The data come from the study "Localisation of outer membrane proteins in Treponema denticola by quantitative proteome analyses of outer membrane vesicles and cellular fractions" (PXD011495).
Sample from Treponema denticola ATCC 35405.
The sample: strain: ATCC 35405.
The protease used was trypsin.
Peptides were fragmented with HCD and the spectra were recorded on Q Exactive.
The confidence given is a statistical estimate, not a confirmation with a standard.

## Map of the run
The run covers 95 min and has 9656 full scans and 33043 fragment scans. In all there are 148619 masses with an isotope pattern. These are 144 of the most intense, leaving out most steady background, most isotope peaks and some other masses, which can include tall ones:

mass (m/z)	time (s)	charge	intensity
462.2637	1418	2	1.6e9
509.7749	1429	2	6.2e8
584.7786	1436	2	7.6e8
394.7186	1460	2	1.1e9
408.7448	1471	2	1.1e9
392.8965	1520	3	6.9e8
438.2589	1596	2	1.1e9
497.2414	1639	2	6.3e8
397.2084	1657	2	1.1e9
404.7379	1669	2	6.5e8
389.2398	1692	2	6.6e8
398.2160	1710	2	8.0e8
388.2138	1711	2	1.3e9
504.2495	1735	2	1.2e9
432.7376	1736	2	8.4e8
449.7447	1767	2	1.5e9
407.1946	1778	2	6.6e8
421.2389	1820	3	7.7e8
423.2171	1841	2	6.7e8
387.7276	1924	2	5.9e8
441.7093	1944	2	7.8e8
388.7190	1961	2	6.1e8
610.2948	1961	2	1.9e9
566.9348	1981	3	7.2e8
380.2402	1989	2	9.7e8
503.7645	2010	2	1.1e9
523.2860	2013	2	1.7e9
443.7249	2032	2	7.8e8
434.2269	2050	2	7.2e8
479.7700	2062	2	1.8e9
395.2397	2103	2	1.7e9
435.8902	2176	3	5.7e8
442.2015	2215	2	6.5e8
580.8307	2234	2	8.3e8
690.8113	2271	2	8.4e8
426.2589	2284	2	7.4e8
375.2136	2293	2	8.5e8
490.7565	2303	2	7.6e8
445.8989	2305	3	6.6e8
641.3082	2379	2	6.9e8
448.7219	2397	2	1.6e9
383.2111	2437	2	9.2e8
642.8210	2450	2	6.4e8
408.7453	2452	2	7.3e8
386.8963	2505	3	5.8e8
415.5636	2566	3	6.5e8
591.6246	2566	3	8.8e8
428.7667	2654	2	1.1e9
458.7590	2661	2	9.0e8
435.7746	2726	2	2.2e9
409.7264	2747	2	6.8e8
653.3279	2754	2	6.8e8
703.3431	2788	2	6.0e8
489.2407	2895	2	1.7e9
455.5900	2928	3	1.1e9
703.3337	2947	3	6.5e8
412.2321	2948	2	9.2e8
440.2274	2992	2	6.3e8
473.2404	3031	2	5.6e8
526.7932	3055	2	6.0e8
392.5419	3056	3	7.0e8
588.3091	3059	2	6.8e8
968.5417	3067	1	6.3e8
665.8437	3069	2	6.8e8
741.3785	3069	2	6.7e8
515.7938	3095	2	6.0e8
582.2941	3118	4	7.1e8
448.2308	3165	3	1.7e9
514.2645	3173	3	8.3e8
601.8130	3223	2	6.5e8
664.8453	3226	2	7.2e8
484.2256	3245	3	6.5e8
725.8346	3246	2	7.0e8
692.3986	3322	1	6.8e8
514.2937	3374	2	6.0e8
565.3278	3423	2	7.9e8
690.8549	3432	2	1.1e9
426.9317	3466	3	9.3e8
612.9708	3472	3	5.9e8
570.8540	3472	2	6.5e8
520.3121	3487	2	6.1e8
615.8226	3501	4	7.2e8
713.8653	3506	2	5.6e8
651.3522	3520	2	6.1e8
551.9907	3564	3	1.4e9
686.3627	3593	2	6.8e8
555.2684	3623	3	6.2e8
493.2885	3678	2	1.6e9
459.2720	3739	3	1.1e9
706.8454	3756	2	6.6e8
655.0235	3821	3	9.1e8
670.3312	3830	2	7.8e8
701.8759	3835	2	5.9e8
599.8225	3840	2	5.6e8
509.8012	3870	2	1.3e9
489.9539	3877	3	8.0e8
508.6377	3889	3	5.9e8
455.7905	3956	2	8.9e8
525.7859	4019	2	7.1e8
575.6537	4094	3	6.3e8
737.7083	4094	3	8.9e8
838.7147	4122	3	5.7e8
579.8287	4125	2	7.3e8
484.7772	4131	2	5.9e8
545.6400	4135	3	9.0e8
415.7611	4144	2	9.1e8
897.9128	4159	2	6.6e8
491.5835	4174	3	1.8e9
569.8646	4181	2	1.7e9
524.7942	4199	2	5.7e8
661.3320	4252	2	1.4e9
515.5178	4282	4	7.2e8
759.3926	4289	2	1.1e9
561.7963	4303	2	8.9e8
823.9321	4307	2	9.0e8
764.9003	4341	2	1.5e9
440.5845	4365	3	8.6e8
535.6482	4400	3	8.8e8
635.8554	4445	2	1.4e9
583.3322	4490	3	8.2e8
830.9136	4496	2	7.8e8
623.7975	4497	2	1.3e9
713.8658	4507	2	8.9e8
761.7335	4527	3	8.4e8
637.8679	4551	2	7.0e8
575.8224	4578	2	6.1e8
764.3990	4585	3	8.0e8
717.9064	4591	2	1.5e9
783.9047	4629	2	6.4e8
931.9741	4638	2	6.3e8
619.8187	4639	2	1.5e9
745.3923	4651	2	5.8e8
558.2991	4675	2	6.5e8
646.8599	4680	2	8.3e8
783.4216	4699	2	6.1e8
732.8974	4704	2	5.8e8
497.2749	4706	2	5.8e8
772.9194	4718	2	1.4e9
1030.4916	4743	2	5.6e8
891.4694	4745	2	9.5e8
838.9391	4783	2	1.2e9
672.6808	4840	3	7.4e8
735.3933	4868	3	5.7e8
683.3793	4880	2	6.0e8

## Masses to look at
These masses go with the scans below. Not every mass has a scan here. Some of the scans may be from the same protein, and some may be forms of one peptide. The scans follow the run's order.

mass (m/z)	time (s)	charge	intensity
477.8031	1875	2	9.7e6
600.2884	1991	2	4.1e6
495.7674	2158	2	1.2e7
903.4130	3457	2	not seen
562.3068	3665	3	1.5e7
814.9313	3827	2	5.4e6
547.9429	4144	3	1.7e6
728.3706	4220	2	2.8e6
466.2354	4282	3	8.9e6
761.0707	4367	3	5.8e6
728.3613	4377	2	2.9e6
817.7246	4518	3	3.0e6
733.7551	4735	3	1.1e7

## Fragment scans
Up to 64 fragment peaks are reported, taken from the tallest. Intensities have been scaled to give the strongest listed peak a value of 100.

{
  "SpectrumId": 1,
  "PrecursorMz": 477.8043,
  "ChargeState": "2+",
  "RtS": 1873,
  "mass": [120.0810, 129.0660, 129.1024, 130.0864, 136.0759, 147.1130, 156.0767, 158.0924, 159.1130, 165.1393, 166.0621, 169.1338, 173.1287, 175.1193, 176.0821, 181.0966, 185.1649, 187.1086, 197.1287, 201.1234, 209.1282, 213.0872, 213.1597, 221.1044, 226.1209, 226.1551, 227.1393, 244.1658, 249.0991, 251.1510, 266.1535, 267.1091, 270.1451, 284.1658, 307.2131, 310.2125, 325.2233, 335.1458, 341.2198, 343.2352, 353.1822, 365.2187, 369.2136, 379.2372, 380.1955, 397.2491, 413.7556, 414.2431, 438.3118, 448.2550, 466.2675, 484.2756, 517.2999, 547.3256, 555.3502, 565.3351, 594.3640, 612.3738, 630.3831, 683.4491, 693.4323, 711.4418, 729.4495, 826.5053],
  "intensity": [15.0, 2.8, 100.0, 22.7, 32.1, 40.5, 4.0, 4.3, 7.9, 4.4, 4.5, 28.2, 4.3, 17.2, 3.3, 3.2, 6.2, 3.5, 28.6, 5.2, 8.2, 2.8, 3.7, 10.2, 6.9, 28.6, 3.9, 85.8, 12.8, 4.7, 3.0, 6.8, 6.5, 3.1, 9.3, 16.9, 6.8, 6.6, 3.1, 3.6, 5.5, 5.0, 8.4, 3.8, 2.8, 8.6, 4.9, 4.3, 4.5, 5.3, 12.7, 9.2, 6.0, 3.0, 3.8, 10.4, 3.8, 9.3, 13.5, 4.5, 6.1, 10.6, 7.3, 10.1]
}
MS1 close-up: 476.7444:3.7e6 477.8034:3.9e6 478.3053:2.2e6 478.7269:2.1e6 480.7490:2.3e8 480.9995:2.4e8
Assignment: KPVLSSVPK (firm)
Peak labels: y1-H2O+ at 129.1024, y2+ at 244.1658, y1+ at 147.1130, b2+ at 226.1551, y1-NH3+ at 130.0864, PVL internal at 310.2125, y6+ at 630.3831, b7+ at 711.4418, y8+ at 826.5053, b3-H2O+ at 307.2131, b6+ at 612.3738, PVLSS internal at 484.2756, b2-NH3+ at 209.1282, y7+ at 729.4495, b3+ at 325.2233, b7-H2O+ at 693.4323, y5+ at 517.2999, y8++ at 413.7556, a7+ at 683.4491, b4+ at 438.3118, y2-NH3+ at 227.1393, b6-H2O+ at 594.3640, y3+ at 343.2352

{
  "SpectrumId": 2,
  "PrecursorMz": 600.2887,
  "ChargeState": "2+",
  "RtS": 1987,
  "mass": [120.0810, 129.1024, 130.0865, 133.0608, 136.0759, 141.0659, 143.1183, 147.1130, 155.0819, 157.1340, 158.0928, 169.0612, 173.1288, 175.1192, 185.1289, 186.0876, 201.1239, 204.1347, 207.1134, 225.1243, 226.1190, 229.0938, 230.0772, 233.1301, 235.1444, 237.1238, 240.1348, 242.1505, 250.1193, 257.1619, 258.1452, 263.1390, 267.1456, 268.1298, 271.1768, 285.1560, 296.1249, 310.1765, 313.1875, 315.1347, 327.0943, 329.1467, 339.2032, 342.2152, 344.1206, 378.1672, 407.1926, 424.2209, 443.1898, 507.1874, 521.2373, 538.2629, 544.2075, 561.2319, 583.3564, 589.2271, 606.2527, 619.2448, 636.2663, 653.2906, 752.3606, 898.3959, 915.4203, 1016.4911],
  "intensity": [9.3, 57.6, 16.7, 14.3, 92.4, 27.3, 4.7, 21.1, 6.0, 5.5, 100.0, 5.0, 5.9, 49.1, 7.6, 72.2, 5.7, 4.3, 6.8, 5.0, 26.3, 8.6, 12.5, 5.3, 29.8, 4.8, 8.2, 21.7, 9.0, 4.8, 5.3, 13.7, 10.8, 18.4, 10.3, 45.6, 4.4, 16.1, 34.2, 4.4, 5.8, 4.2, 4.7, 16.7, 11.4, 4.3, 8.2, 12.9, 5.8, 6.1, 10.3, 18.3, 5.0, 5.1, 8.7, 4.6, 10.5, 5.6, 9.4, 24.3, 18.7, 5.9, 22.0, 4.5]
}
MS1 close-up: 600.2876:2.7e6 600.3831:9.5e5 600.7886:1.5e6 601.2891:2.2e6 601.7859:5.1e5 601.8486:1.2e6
Assignment: NAVYVDNNYK (firm)
Peak labels: a2+ at 158.0928, immonium Y at 136.0759, b2+ at 186.0876, y1-H2O+ at 129.1024, b3+ at 285.1560, VY-CO internal at 235.1444, y5+ at 653.2906, y7+ at 915.4203, y1+ at 147.1130, y6+ at 752.3606, b3-NH3+ at 268.1298, y4+ at 538.2629, y1-NH3+ at 130.0865, y2+ at 310.1765, VY internal at 263.1390, y3+ at 424.2209, DN internal at 230.0772, DNN internal at 344.1206, b3-H2O+ at 267.1456, y4-NH3+ at 521.2373, y5-NH3+ at 636.2663, NN internal at 229.0938, y3-NH3+ at 407.1926, DNNY internal at 507.1874, y7-NH3+ at 898.3959, VDNN internal at 443.1898, b2-NH3+ at 169.0612, a3+ at 257.1619, YVD internal at 378.1672, VDN internal at 329.1467

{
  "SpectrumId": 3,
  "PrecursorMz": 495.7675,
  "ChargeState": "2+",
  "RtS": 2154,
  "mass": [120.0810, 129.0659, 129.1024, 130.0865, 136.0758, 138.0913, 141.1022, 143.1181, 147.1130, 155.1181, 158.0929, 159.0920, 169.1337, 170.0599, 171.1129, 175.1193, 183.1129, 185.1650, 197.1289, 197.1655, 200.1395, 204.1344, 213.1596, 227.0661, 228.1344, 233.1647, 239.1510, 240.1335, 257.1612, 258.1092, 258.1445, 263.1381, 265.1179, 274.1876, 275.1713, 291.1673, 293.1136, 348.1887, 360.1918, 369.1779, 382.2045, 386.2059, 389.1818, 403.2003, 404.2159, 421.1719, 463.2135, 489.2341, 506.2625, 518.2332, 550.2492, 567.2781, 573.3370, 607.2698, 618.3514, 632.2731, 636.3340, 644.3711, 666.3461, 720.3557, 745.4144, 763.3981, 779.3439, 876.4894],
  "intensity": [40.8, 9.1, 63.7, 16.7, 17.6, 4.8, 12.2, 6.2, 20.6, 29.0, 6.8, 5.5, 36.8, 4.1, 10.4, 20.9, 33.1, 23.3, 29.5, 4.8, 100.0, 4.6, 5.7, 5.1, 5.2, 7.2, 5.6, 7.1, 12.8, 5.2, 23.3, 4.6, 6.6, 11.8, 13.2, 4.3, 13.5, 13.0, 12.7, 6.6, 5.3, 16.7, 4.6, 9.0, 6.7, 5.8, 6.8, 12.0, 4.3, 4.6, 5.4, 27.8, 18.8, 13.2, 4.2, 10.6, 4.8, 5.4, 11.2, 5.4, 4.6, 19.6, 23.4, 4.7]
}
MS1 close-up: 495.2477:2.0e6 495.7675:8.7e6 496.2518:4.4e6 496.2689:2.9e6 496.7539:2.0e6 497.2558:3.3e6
Assignment: NLPVYEQK (firm)
Peak labels: a2+ at 200.1395, y1-H2O+ at 129.1024, y4+ at 567.2781, y2-NH3+ at 258.1445, y1+ at 147.1130, y6+ at 763.3981, immonium Y at 136.0758, y3-H2O+ at 386.2059, y1-NH3+ at 130.0865, y2+ at 275.1713, y2-H2O+ at 257.1612, PVY internal at 360.1918, PVYE internal at 489.2341, y5+ at 666.3461, y3+ at 404.2159, YEQ internal at 421.1719, y4-NH3+ at 550.2492, y6++ at 382.2045, b2+ at 228.1344, y7+ at 876.4894

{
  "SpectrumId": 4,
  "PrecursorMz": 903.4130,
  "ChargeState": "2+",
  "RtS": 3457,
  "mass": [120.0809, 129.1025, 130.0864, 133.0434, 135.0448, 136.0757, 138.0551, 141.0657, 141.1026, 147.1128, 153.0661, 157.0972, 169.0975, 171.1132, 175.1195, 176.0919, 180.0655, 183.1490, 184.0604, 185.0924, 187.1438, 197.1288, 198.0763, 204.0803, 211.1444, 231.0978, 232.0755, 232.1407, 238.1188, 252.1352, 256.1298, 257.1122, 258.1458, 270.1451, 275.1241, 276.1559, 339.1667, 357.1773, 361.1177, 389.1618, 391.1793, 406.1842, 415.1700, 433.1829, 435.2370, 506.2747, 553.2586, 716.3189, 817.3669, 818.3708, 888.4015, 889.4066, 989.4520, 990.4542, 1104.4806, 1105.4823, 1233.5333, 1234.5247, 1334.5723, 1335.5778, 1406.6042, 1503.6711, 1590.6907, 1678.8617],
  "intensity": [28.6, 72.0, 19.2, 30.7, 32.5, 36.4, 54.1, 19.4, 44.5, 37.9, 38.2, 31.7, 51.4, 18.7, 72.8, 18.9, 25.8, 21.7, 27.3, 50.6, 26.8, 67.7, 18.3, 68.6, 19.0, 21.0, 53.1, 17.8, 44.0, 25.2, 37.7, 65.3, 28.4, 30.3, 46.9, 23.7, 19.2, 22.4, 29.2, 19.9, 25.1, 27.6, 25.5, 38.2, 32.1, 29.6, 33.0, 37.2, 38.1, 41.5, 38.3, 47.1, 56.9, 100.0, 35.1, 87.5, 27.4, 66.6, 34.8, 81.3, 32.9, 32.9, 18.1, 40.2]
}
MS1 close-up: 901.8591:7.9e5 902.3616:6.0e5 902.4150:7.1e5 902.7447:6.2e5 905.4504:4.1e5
Assignment: no peptide assigned

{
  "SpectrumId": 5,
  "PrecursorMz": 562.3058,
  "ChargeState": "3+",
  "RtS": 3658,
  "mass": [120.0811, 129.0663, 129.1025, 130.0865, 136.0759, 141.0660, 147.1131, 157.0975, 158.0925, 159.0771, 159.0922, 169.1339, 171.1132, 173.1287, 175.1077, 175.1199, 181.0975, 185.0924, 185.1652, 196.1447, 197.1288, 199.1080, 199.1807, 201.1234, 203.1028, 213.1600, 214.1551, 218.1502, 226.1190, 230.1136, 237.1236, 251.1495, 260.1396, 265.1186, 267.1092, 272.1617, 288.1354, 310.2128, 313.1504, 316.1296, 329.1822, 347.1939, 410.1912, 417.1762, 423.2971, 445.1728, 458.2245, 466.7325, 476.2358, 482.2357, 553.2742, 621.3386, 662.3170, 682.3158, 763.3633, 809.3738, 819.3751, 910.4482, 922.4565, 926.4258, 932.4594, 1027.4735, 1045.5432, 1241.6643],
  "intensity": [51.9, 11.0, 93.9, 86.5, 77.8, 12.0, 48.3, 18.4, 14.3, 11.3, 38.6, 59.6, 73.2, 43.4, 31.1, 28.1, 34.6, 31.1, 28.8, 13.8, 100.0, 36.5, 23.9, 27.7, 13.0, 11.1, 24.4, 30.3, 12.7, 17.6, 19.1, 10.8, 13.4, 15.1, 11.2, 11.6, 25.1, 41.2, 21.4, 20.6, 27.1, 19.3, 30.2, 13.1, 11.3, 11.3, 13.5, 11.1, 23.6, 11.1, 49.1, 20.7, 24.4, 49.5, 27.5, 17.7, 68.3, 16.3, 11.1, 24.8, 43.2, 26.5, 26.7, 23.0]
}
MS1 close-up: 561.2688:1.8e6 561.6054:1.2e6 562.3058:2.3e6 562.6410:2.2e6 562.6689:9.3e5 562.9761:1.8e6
Assignment: TTQLPVILHEAGYSR (firm)
Peak labels: immonium Y at 136.0759, y7+ at 819.3751, y6+ at 682.3158, y5+ at 553.2742, y8+ at 932.4594, LPV internal at 310.2128, a2+ at 175.1077, b2-H2O+ at 185.0924, y7++ at 410.1912, y1+ at 175.1199, y9+ at 1045.5432, y11+ at 1241.6643, b3-H2O+ at 313.1504, y11++ at 621.3386, y1-NH3+ at 158.0925, y8-NH3++ at 458.2245, b2+ at 203.1028, LPVI internal at 423.2971, y8++ at 466.7325, y4+ at 482.2357

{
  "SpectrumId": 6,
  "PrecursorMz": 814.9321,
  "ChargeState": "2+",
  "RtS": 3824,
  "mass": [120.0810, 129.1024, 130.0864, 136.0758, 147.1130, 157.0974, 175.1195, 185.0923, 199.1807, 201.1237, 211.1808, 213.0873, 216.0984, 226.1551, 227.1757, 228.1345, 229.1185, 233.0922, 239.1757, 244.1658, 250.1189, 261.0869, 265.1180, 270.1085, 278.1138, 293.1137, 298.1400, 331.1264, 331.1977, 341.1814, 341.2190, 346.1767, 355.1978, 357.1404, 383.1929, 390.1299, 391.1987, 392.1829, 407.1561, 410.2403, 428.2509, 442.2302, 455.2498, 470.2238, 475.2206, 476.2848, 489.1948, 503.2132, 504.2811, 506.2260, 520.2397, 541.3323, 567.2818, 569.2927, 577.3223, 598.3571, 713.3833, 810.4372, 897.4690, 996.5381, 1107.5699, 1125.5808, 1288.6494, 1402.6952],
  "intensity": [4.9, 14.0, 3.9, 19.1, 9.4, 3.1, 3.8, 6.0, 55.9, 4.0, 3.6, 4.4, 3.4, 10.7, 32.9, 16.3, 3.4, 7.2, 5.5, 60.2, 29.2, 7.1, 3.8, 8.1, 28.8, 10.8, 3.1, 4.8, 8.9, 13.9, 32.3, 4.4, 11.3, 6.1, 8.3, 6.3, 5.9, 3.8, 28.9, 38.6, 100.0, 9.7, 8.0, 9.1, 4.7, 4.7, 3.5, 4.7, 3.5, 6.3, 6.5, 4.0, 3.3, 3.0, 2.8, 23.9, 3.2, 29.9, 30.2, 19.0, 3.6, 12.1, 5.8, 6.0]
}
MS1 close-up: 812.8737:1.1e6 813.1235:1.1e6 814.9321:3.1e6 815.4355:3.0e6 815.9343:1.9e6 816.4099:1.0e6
Assignment: IINYEVSPDGIPSPK (firm)
Peak labels: y4+ at 428.2509, y2+ at 244.1658, a2+ at 199.1807, y4-H2O+ at 410.2403, b2+ at 227.1757, b3+ at 341.2190, y9+ at 897.4690, y8+ at 810.4372, NY-CO internal at 250.1189, NYE internal at 407.1561, NY internal at 278.1138, y6+ at 598.3571, immonium Y at 136.0758, y10+ at 996.5381, IN internal at 228.1345, y1-H2O+ at 129.1024, y11+ at 1125.5808, GIPS internal at 355.1978, YE internal at 293.1137, y2-H2O+ at 226.1551, y1+ at 147.1130, y3+ at 331.1977, PDGI internal at 383.1929, PDG internal at 270.1085, INYE internal at 520.2397, NYEV internal at 506.2260, SPDG internal at 357.1404, SP internal at 185.0923, y13+ at 1402.6952, INY internal at 391.1987, y12+ at 1288.6494, a4+ at 476.2848, PD internal at 213.0873, EV-CO internal at 201.1237, y5+ at 541.3323, y1-NH3+ at 130.0864, YEV internal at 392.1829, YE-CO internal at 265.1180, y11-H2O+ at 1107.5699, b4+ at 504.2811, EV internal at 229.1185, PDGIPS internal at 567.2818, y7+ at 713.3833, SP-CO internal at 157.0974

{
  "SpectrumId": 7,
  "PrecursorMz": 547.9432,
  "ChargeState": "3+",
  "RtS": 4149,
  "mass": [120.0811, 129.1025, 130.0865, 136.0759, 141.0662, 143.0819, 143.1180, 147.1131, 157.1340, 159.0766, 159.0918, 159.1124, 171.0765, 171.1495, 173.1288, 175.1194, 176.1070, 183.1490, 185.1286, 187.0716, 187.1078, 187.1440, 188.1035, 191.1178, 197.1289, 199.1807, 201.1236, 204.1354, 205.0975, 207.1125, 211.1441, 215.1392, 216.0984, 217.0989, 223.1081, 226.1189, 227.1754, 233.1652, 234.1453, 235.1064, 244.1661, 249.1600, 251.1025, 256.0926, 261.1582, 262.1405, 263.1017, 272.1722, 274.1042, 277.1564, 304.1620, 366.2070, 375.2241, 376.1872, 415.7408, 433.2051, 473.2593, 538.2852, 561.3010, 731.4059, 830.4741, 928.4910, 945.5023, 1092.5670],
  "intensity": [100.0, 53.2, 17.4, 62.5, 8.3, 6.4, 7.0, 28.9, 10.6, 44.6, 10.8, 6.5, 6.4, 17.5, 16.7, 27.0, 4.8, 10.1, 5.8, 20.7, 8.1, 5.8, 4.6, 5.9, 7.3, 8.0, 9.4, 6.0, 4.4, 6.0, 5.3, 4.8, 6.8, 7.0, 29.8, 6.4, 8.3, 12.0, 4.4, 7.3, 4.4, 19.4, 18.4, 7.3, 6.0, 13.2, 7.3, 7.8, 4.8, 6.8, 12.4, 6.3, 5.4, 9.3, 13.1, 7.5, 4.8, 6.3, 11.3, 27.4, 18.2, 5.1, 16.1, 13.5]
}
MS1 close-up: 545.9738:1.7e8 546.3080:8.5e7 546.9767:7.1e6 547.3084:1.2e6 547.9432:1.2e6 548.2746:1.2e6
Assignment: DASYIFDVGIKEER (firm)
Peak labels: immonium F at 120.0811, immonium Y at 136.0759, a2+ at 159.0766, SY-CO internal at 223.1081, y6+ at 731.4059, y1+ at 175.1194, b2+ at 187.0716, YI-CO internal at 249.1600, SY internal at 251.1025, y7+ at 830.4741, y8+ at 945.5023, y9+ at 1092.5670, y7++ at 415.7408, y2+ at 304.1620, IF-CO internal at 233.1652, y4+ at 561.3010, IFD internal at 376.1872, y3+ at 433.2051, FD-CO internal at 235.1064, FD internal at 263.1017, b3-H2O+ at 256.0926, YI internal at 277.1564, y6++ at 366.2070, IF internal at 261.1582, b3+ at 274.1042, y8++ at 473.2593

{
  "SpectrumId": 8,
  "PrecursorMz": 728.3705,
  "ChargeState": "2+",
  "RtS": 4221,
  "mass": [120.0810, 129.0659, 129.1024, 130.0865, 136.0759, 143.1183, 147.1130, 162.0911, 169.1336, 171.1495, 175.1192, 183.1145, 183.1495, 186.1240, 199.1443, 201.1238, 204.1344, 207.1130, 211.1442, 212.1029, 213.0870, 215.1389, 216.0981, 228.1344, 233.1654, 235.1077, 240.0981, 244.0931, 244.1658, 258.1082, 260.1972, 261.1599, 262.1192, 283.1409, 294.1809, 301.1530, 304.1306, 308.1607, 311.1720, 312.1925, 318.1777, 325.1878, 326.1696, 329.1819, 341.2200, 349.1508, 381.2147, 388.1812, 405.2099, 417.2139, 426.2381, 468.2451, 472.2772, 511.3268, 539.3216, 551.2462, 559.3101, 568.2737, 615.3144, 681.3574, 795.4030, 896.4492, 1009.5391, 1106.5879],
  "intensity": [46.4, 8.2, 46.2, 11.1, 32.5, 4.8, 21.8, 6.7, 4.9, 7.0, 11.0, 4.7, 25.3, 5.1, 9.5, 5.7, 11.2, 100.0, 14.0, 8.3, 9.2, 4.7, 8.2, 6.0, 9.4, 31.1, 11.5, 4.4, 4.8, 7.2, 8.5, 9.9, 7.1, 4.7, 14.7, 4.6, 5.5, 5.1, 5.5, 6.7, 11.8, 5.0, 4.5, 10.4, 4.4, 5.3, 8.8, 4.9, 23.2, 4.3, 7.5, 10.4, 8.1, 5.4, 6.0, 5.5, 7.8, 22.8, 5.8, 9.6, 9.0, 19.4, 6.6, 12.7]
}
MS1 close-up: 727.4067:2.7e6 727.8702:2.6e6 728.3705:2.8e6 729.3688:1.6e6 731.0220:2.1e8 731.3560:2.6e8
Assignment: SFNPLTNLYSNGK with an M+1 precursor (firm)
Peak labels: a2+ at 207.1130, immonium F at 120.0810, y1-H2O+ at 129.1024, immonium Y at 136.0759, b2+ at 235.1077, PL-CO internal at 183.1495, y4+ at 405.2099, y5+ at 568.2737, y1+ at 147.1130, y8+ at 896.4492, PLT-H2O internal at 294.1809, PL internal at 211.1442, y10+ at 1106.5879, y3+ at 318.1777, y2+ at 204.1344, y1-NH3+ at 130.0865, LTN internal at 329.1819, y6+ at 681.3574, y7+ at 795.4030, NP internal at 212.1029, TN internal at 216.0981, NPLT internal at 426.2381, FN internal at 262.1192, PLT internal at 312.1925, y9+ at 1009.5391, PLTNL internal at 539.3216, NL internal at 228.1344, y5-NH3+ at 551.2462, LTN-H2O internal at 311.1720, b3+ at 349.1508, y2-H2O+ at 186.1240, NPL internal at 325.1878, y4-NH3+ at 388.1812, LT internal at 215.1389, y3-NH3+ at 301.1530

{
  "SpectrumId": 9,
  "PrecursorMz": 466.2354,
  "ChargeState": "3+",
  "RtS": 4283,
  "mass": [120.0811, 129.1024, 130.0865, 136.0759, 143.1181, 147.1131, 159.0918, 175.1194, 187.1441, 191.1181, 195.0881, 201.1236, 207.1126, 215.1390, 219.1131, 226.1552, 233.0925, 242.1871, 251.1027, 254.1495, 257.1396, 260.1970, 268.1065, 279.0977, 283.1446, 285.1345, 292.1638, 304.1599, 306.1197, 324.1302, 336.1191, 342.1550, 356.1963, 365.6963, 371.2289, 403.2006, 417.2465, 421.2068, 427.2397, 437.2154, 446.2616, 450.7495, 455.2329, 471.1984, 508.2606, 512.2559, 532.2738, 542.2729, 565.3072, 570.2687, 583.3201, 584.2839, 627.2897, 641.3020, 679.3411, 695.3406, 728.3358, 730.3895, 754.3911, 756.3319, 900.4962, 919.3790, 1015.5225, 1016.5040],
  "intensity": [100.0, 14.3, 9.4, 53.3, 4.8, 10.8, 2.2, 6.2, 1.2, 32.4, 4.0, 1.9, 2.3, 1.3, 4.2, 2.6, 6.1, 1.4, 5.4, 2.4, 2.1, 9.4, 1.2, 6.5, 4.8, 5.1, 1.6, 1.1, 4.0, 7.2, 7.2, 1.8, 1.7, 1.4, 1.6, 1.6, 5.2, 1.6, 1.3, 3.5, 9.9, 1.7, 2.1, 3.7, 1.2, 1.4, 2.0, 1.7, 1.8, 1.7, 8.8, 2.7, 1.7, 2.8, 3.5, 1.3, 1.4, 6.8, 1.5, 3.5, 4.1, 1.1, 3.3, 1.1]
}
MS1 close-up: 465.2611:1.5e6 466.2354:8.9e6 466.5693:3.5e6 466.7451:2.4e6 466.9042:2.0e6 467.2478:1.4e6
Assignment: AFYDGLFHGELK (firm)
Peak labels: immonium F at 120.0811, immonium Y at 136.0759, a2+ at 191.1181, y1-H2O+ at 129.1024, y1+ at 147.1131, y4+ at 446.2616, y1-NH3+ at 130.0865, y2+ at 260.1970, y5+ at 583.3201, YDG internal at 336.1191, HGE internal at 324.1302, y6+ at 730.3895, YD internal at 279.0977, YD-CO internal at 251.1027, FH internal at 285.1345, b2+ at 219.1131, y8+ at 900.4962, HG internal at 195.0881, HGE-H2O internal at 306.1197, FHGE internal at 471.1984, HGEL internal at 437.2154, y9+ at 1015.5225, FH-CO internal at 257.1396, y5-H2O+ at 565.3072, FHG internal at 342.1550, y8++ at 450.7495, y3-H2O+ at 371.2289, y5++ at 292.1638, y2-H2O+ at 242.1871, y6++ at 365.6963, y9++ at 508.2606

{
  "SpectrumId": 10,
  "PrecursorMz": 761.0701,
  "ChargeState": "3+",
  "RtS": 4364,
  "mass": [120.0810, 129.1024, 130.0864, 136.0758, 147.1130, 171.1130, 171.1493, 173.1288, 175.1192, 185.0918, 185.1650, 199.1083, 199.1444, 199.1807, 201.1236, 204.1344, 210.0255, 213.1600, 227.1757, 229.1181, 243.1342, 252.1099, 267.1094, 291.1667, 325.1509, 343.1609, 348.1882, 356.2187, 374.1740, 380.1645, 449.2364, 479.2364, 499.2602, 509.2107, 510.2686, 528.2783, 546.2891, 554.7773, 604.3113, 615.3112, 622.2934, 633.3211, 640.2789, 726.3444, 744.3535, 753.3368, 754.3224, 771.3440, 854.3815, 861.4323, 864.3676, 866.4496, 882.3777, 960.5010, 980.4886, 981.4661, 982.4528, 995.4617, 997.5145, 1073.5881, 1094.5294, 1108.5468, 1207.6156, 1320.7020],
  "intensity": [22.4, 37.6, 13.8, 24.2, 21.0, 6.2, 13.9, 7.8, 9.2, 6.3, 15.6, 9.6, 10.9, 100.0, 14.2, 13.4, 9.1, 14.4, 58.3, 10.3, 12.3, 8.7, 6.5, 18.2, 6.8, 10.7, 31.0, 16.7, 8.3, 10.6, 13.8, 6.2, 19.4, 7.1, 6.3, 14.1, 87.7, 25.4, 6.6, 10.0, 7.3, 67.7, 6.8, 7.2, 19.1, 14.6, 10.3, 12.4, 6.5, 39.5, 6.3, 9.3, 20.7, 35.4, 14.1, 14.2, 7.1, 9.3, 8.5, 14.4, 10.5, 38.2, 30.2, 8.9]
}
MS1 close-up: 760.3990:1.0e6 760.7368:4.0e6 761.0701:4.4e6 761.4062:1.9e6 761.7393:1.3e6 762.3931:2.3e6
Assignment: ILEMLEHNQVIVVESPTGSGK with an M+1 precursor (firm)
Peak labels: a2+ at 199.1807, y6+ at 546.2891, y7+ at 633.3211, b2+ at 227.1757, y9+ at 861.4323, b9+ at 1108.5468, y1-H2O+ at 129.1024, y10+ at 960.5010, y4+ at 348.1882, b10+ at 1207.6156, b9++ at 554.7773, y1+ at 147.1130, y8-H2O+ at 744.3535, y3+ at 291.1667, b3+ at 356.2187, VI-CO internal at 185.1650, VI internal at 213.1600, y11+ at 1073.5881, VE-CO internal at 201.1236, y6-H2O+ at 528.2783, b8+ at 980.4886, VV-CO internal at 171.1493, y5+ at 449.2364, y1-NH3+ at 130.0864, y2+ at 204.1344, LE internal at 243.1342, VV internal at 199.1444, SPTG internal at 343.1609, VE internal at 229.1181, y7-H2O+ at 615.3112, PT internal at 199.1083, b7+ at 866.4496, b11+ at 1320.7020, HN internal at 252.1099, LEM internal at 374.1740, EHNQ internal at 509.2107, b10++ at 604.3113, EH internal at 267.1094, SP internal at 185.0918, HNQV internal at 479.2364, PT-CO internal at 171.1130

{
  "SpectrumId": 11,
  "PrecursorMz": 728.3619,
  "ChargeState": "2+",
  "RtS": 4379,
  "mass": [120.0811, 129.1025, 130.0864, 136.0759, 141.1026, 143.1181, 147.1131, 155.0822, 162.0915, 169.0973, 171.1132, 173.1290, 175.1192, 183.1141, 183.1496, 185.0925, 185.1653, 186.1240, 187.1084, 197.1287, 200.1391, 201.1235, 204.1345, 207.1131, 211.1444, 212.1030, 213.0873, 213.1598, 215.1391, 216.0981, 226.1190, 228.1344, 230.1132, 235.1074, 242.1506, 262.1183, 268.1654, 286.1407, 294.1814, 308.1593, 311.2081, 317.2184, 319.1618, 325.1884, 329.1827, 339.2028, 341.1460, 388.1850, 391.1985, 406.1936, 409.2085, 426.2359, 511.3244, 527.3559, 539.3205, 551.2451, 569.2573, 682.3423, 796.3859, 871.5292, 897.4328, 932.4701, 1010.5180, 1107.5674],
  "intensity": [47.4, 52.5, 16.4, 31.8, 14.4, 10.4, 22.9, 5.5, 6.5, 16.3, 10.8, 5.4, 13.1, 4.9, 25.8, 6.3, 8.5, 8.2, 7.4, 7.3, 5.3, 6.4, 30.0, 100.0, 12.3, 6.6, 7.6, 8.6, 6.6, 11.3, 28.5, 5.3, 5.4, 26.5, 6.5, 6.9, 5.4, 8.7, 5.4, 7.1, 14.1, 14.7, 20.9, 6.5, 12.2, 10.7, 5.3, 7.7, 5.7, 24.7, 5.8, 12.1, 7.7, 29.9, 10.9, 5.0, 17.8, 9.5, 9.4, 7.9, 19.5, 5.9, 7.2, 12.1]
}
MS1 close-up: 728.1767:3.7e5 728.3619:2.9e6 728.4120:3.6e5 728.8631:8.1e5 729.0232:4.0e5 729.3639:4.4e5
Assignment: SFNPLTNLYSN[Deamidated]GK (firm)
Peak labels: a2+ at 207.1131, y1-H2O+ at 129.1025, immonium F at 120.0811, immonium Y at 136.0759, y2+ at 204.1345, b2+ at 235.1074, PL-CO internal at 183.1496, y4+ at 406.1936, y1+ at 147.1131, y3+ at 319.1618, y8+ at 897.4328, y5+ at 569.2573, y1-NH3+ at 130.0864, PL internal at 211.1444, LTN internal at 329.1827, NPLT internal at 426.2359, y10+ at 1107.5674, TN internal at 216.0981, PLTNL internal at 539.3205, y6+ at 682.3423, y7+ at 796.3859, y2-H2O+ at 186.1240, y4-H2O+ at 388.1850, y2-NH3+ at 187.1084, LT-H2O internal at 197.1287, y9+ at 1010.5180, FN internal at 262.1183, LT internal at 215.1391, NP internal at 212.1030, NPL internal at 325.1884, NLY internal at 391.1985, NL-CO internal at 200.1391, NL internal at 228.1344, y5-H2O+ at 551.2451

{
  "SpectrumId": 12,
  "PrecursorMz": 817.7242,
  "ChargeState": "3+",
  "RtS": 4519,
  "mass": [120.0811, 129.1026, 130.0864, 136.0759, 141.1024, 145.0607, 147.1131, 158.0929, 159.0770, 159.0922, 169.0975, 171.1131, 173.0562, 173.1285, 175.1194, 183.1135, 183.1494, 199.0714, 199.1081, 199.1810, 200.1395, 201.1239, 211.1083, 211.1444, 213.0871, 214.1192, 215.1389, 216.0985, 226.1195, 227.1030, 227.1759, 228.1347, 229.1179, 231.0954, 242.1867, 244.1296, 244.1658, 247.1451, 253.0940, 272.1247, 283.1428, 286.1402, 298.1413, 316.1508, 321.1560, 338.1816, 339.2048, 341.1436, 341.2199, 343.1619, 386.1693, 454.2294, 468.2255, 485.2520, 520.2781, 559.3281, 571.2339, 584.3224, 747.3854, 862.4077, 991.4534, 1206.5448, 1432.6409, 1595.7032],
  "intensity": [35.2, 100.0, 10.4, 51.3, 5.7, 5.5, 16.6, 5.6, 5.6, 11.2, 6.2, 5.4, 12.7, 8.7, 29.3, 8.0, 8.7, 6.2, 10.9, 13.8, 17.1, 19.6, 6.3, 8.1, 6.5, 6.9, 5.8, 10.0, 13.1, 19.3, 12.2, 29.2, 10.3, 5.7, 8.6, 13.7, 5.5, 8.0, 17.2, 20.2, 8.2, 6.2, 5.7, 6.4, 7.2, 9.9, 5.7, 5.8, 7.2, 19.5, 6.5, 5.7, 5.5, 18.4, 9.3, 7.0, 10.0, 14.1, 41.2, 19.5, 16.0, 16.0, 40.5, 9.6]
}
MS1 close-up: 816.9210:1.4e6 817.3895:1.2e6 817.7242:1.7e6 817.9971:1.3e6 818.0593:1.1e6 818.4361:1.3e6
Assignment: DGVNLDIKYPESQEDYVFYR with an M+1 precursor (firm)
Peak labels: immonium Y at 136.0759, y5+ at 747.3854, y11+ at 1432.6409, immonium F at 120.0811, y1+ at 175.1194, NL internal at 228.1347, b3+ at 272.1247, LD-CO internal at 201.1239, y6+ at 862.4077, NLD internal at 343.1619, PE internal at 227.1030, y3+ at 485.2520, NL-CO internal at 200.1395, y9+ at 1206.5448, y7+ at 991.4534, y4+ at 584.3224, a3+ at 244.1296, b2+ at 173.0562, PE-CO internal at 199.1081, LD internal at 229.1179, SQ internal at 216.0985, PESQE internal at 571.2339, y2+ at 338.1816, y12+ at 1595.7032, DIKY internal at 520.2781, IK internal at 242.1867, VF internal at 247.1451, y2-NH3+ at 321.1560, VN internal at 214.1192, b4+ at 386.1693, y1-NH3+ at 158.0929, y3-NH3+ at 468.2255, a2+ at 145.0607

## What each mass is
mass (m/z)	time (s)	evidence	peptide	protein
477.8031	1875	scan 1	KPVLSSVPK	GH29D-like beta-sandwich domain-containing protein (Q73MG2)
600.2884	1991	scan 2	NAVYVDNNYK	GH29D-like beta-sandwich domain-containing protein (Q73MG2)
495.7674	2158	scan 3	NLPVYEQK	ATP-dependent helicase HrpA, putative (Q73M56)
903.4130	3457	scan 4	unknown	-
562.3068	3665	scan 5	TTQLPVILHEAGYSR	ATP-dependent helicase HrpA, putative (Q73M56)
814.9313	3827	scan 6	IINYEVSPDGIPSPK	GH29D-like beta-sandwich domain-containing protein (Q73MG2)
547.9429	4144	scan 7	DASYIFDVGIKEER	GH29D-like beta-sandwich domain-containing protein (Q73MG2)
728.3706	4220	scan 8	SFNPLTNLYSNGK with an M+1 precursor	GH29D-like beta-sandwich domain-containing protein (Q73MG2)
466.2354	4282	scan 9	AFYDGLFHGELK	GH29D-like beta-sandwich domain-containing protein (Q73MG2)
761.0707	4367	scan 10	ILEMLEHNQVIVVESPTGSGK with an M+1 precursor	ATP-dependent helicase HrpA, putative (Q73M56)
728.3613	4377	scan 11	SFNPLTNLYSN[Deamidated]GK	GH29D-like beta-sandwich domain-containing protein (Q73MG2)
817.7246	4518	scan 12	DGVNLDIKYPESQEDYVFYR with an M+1 precursor	GH29D-like beta-sandwich domain-containing protein (Q73MG2)
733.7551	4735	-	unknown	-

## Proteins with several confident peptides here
- Scans 1, 2, 6, 7, 8, 9, 11 and 12: 7 peptides of GH29D-like beta-sandwich domain-containing protein (TDE_1546, Q73MG2). These scans cover residues 43-75, 189-203, 289-297, 338-351, 359-370 and 464-473 of its 731 residues.
- Scans 3, 5 and 10: 3 peptides of ATP-dependent helicase HrpA, putative (TDE_1654, Q73M56). These scans cover residues 30-37 and 40-75 of its 870 residues.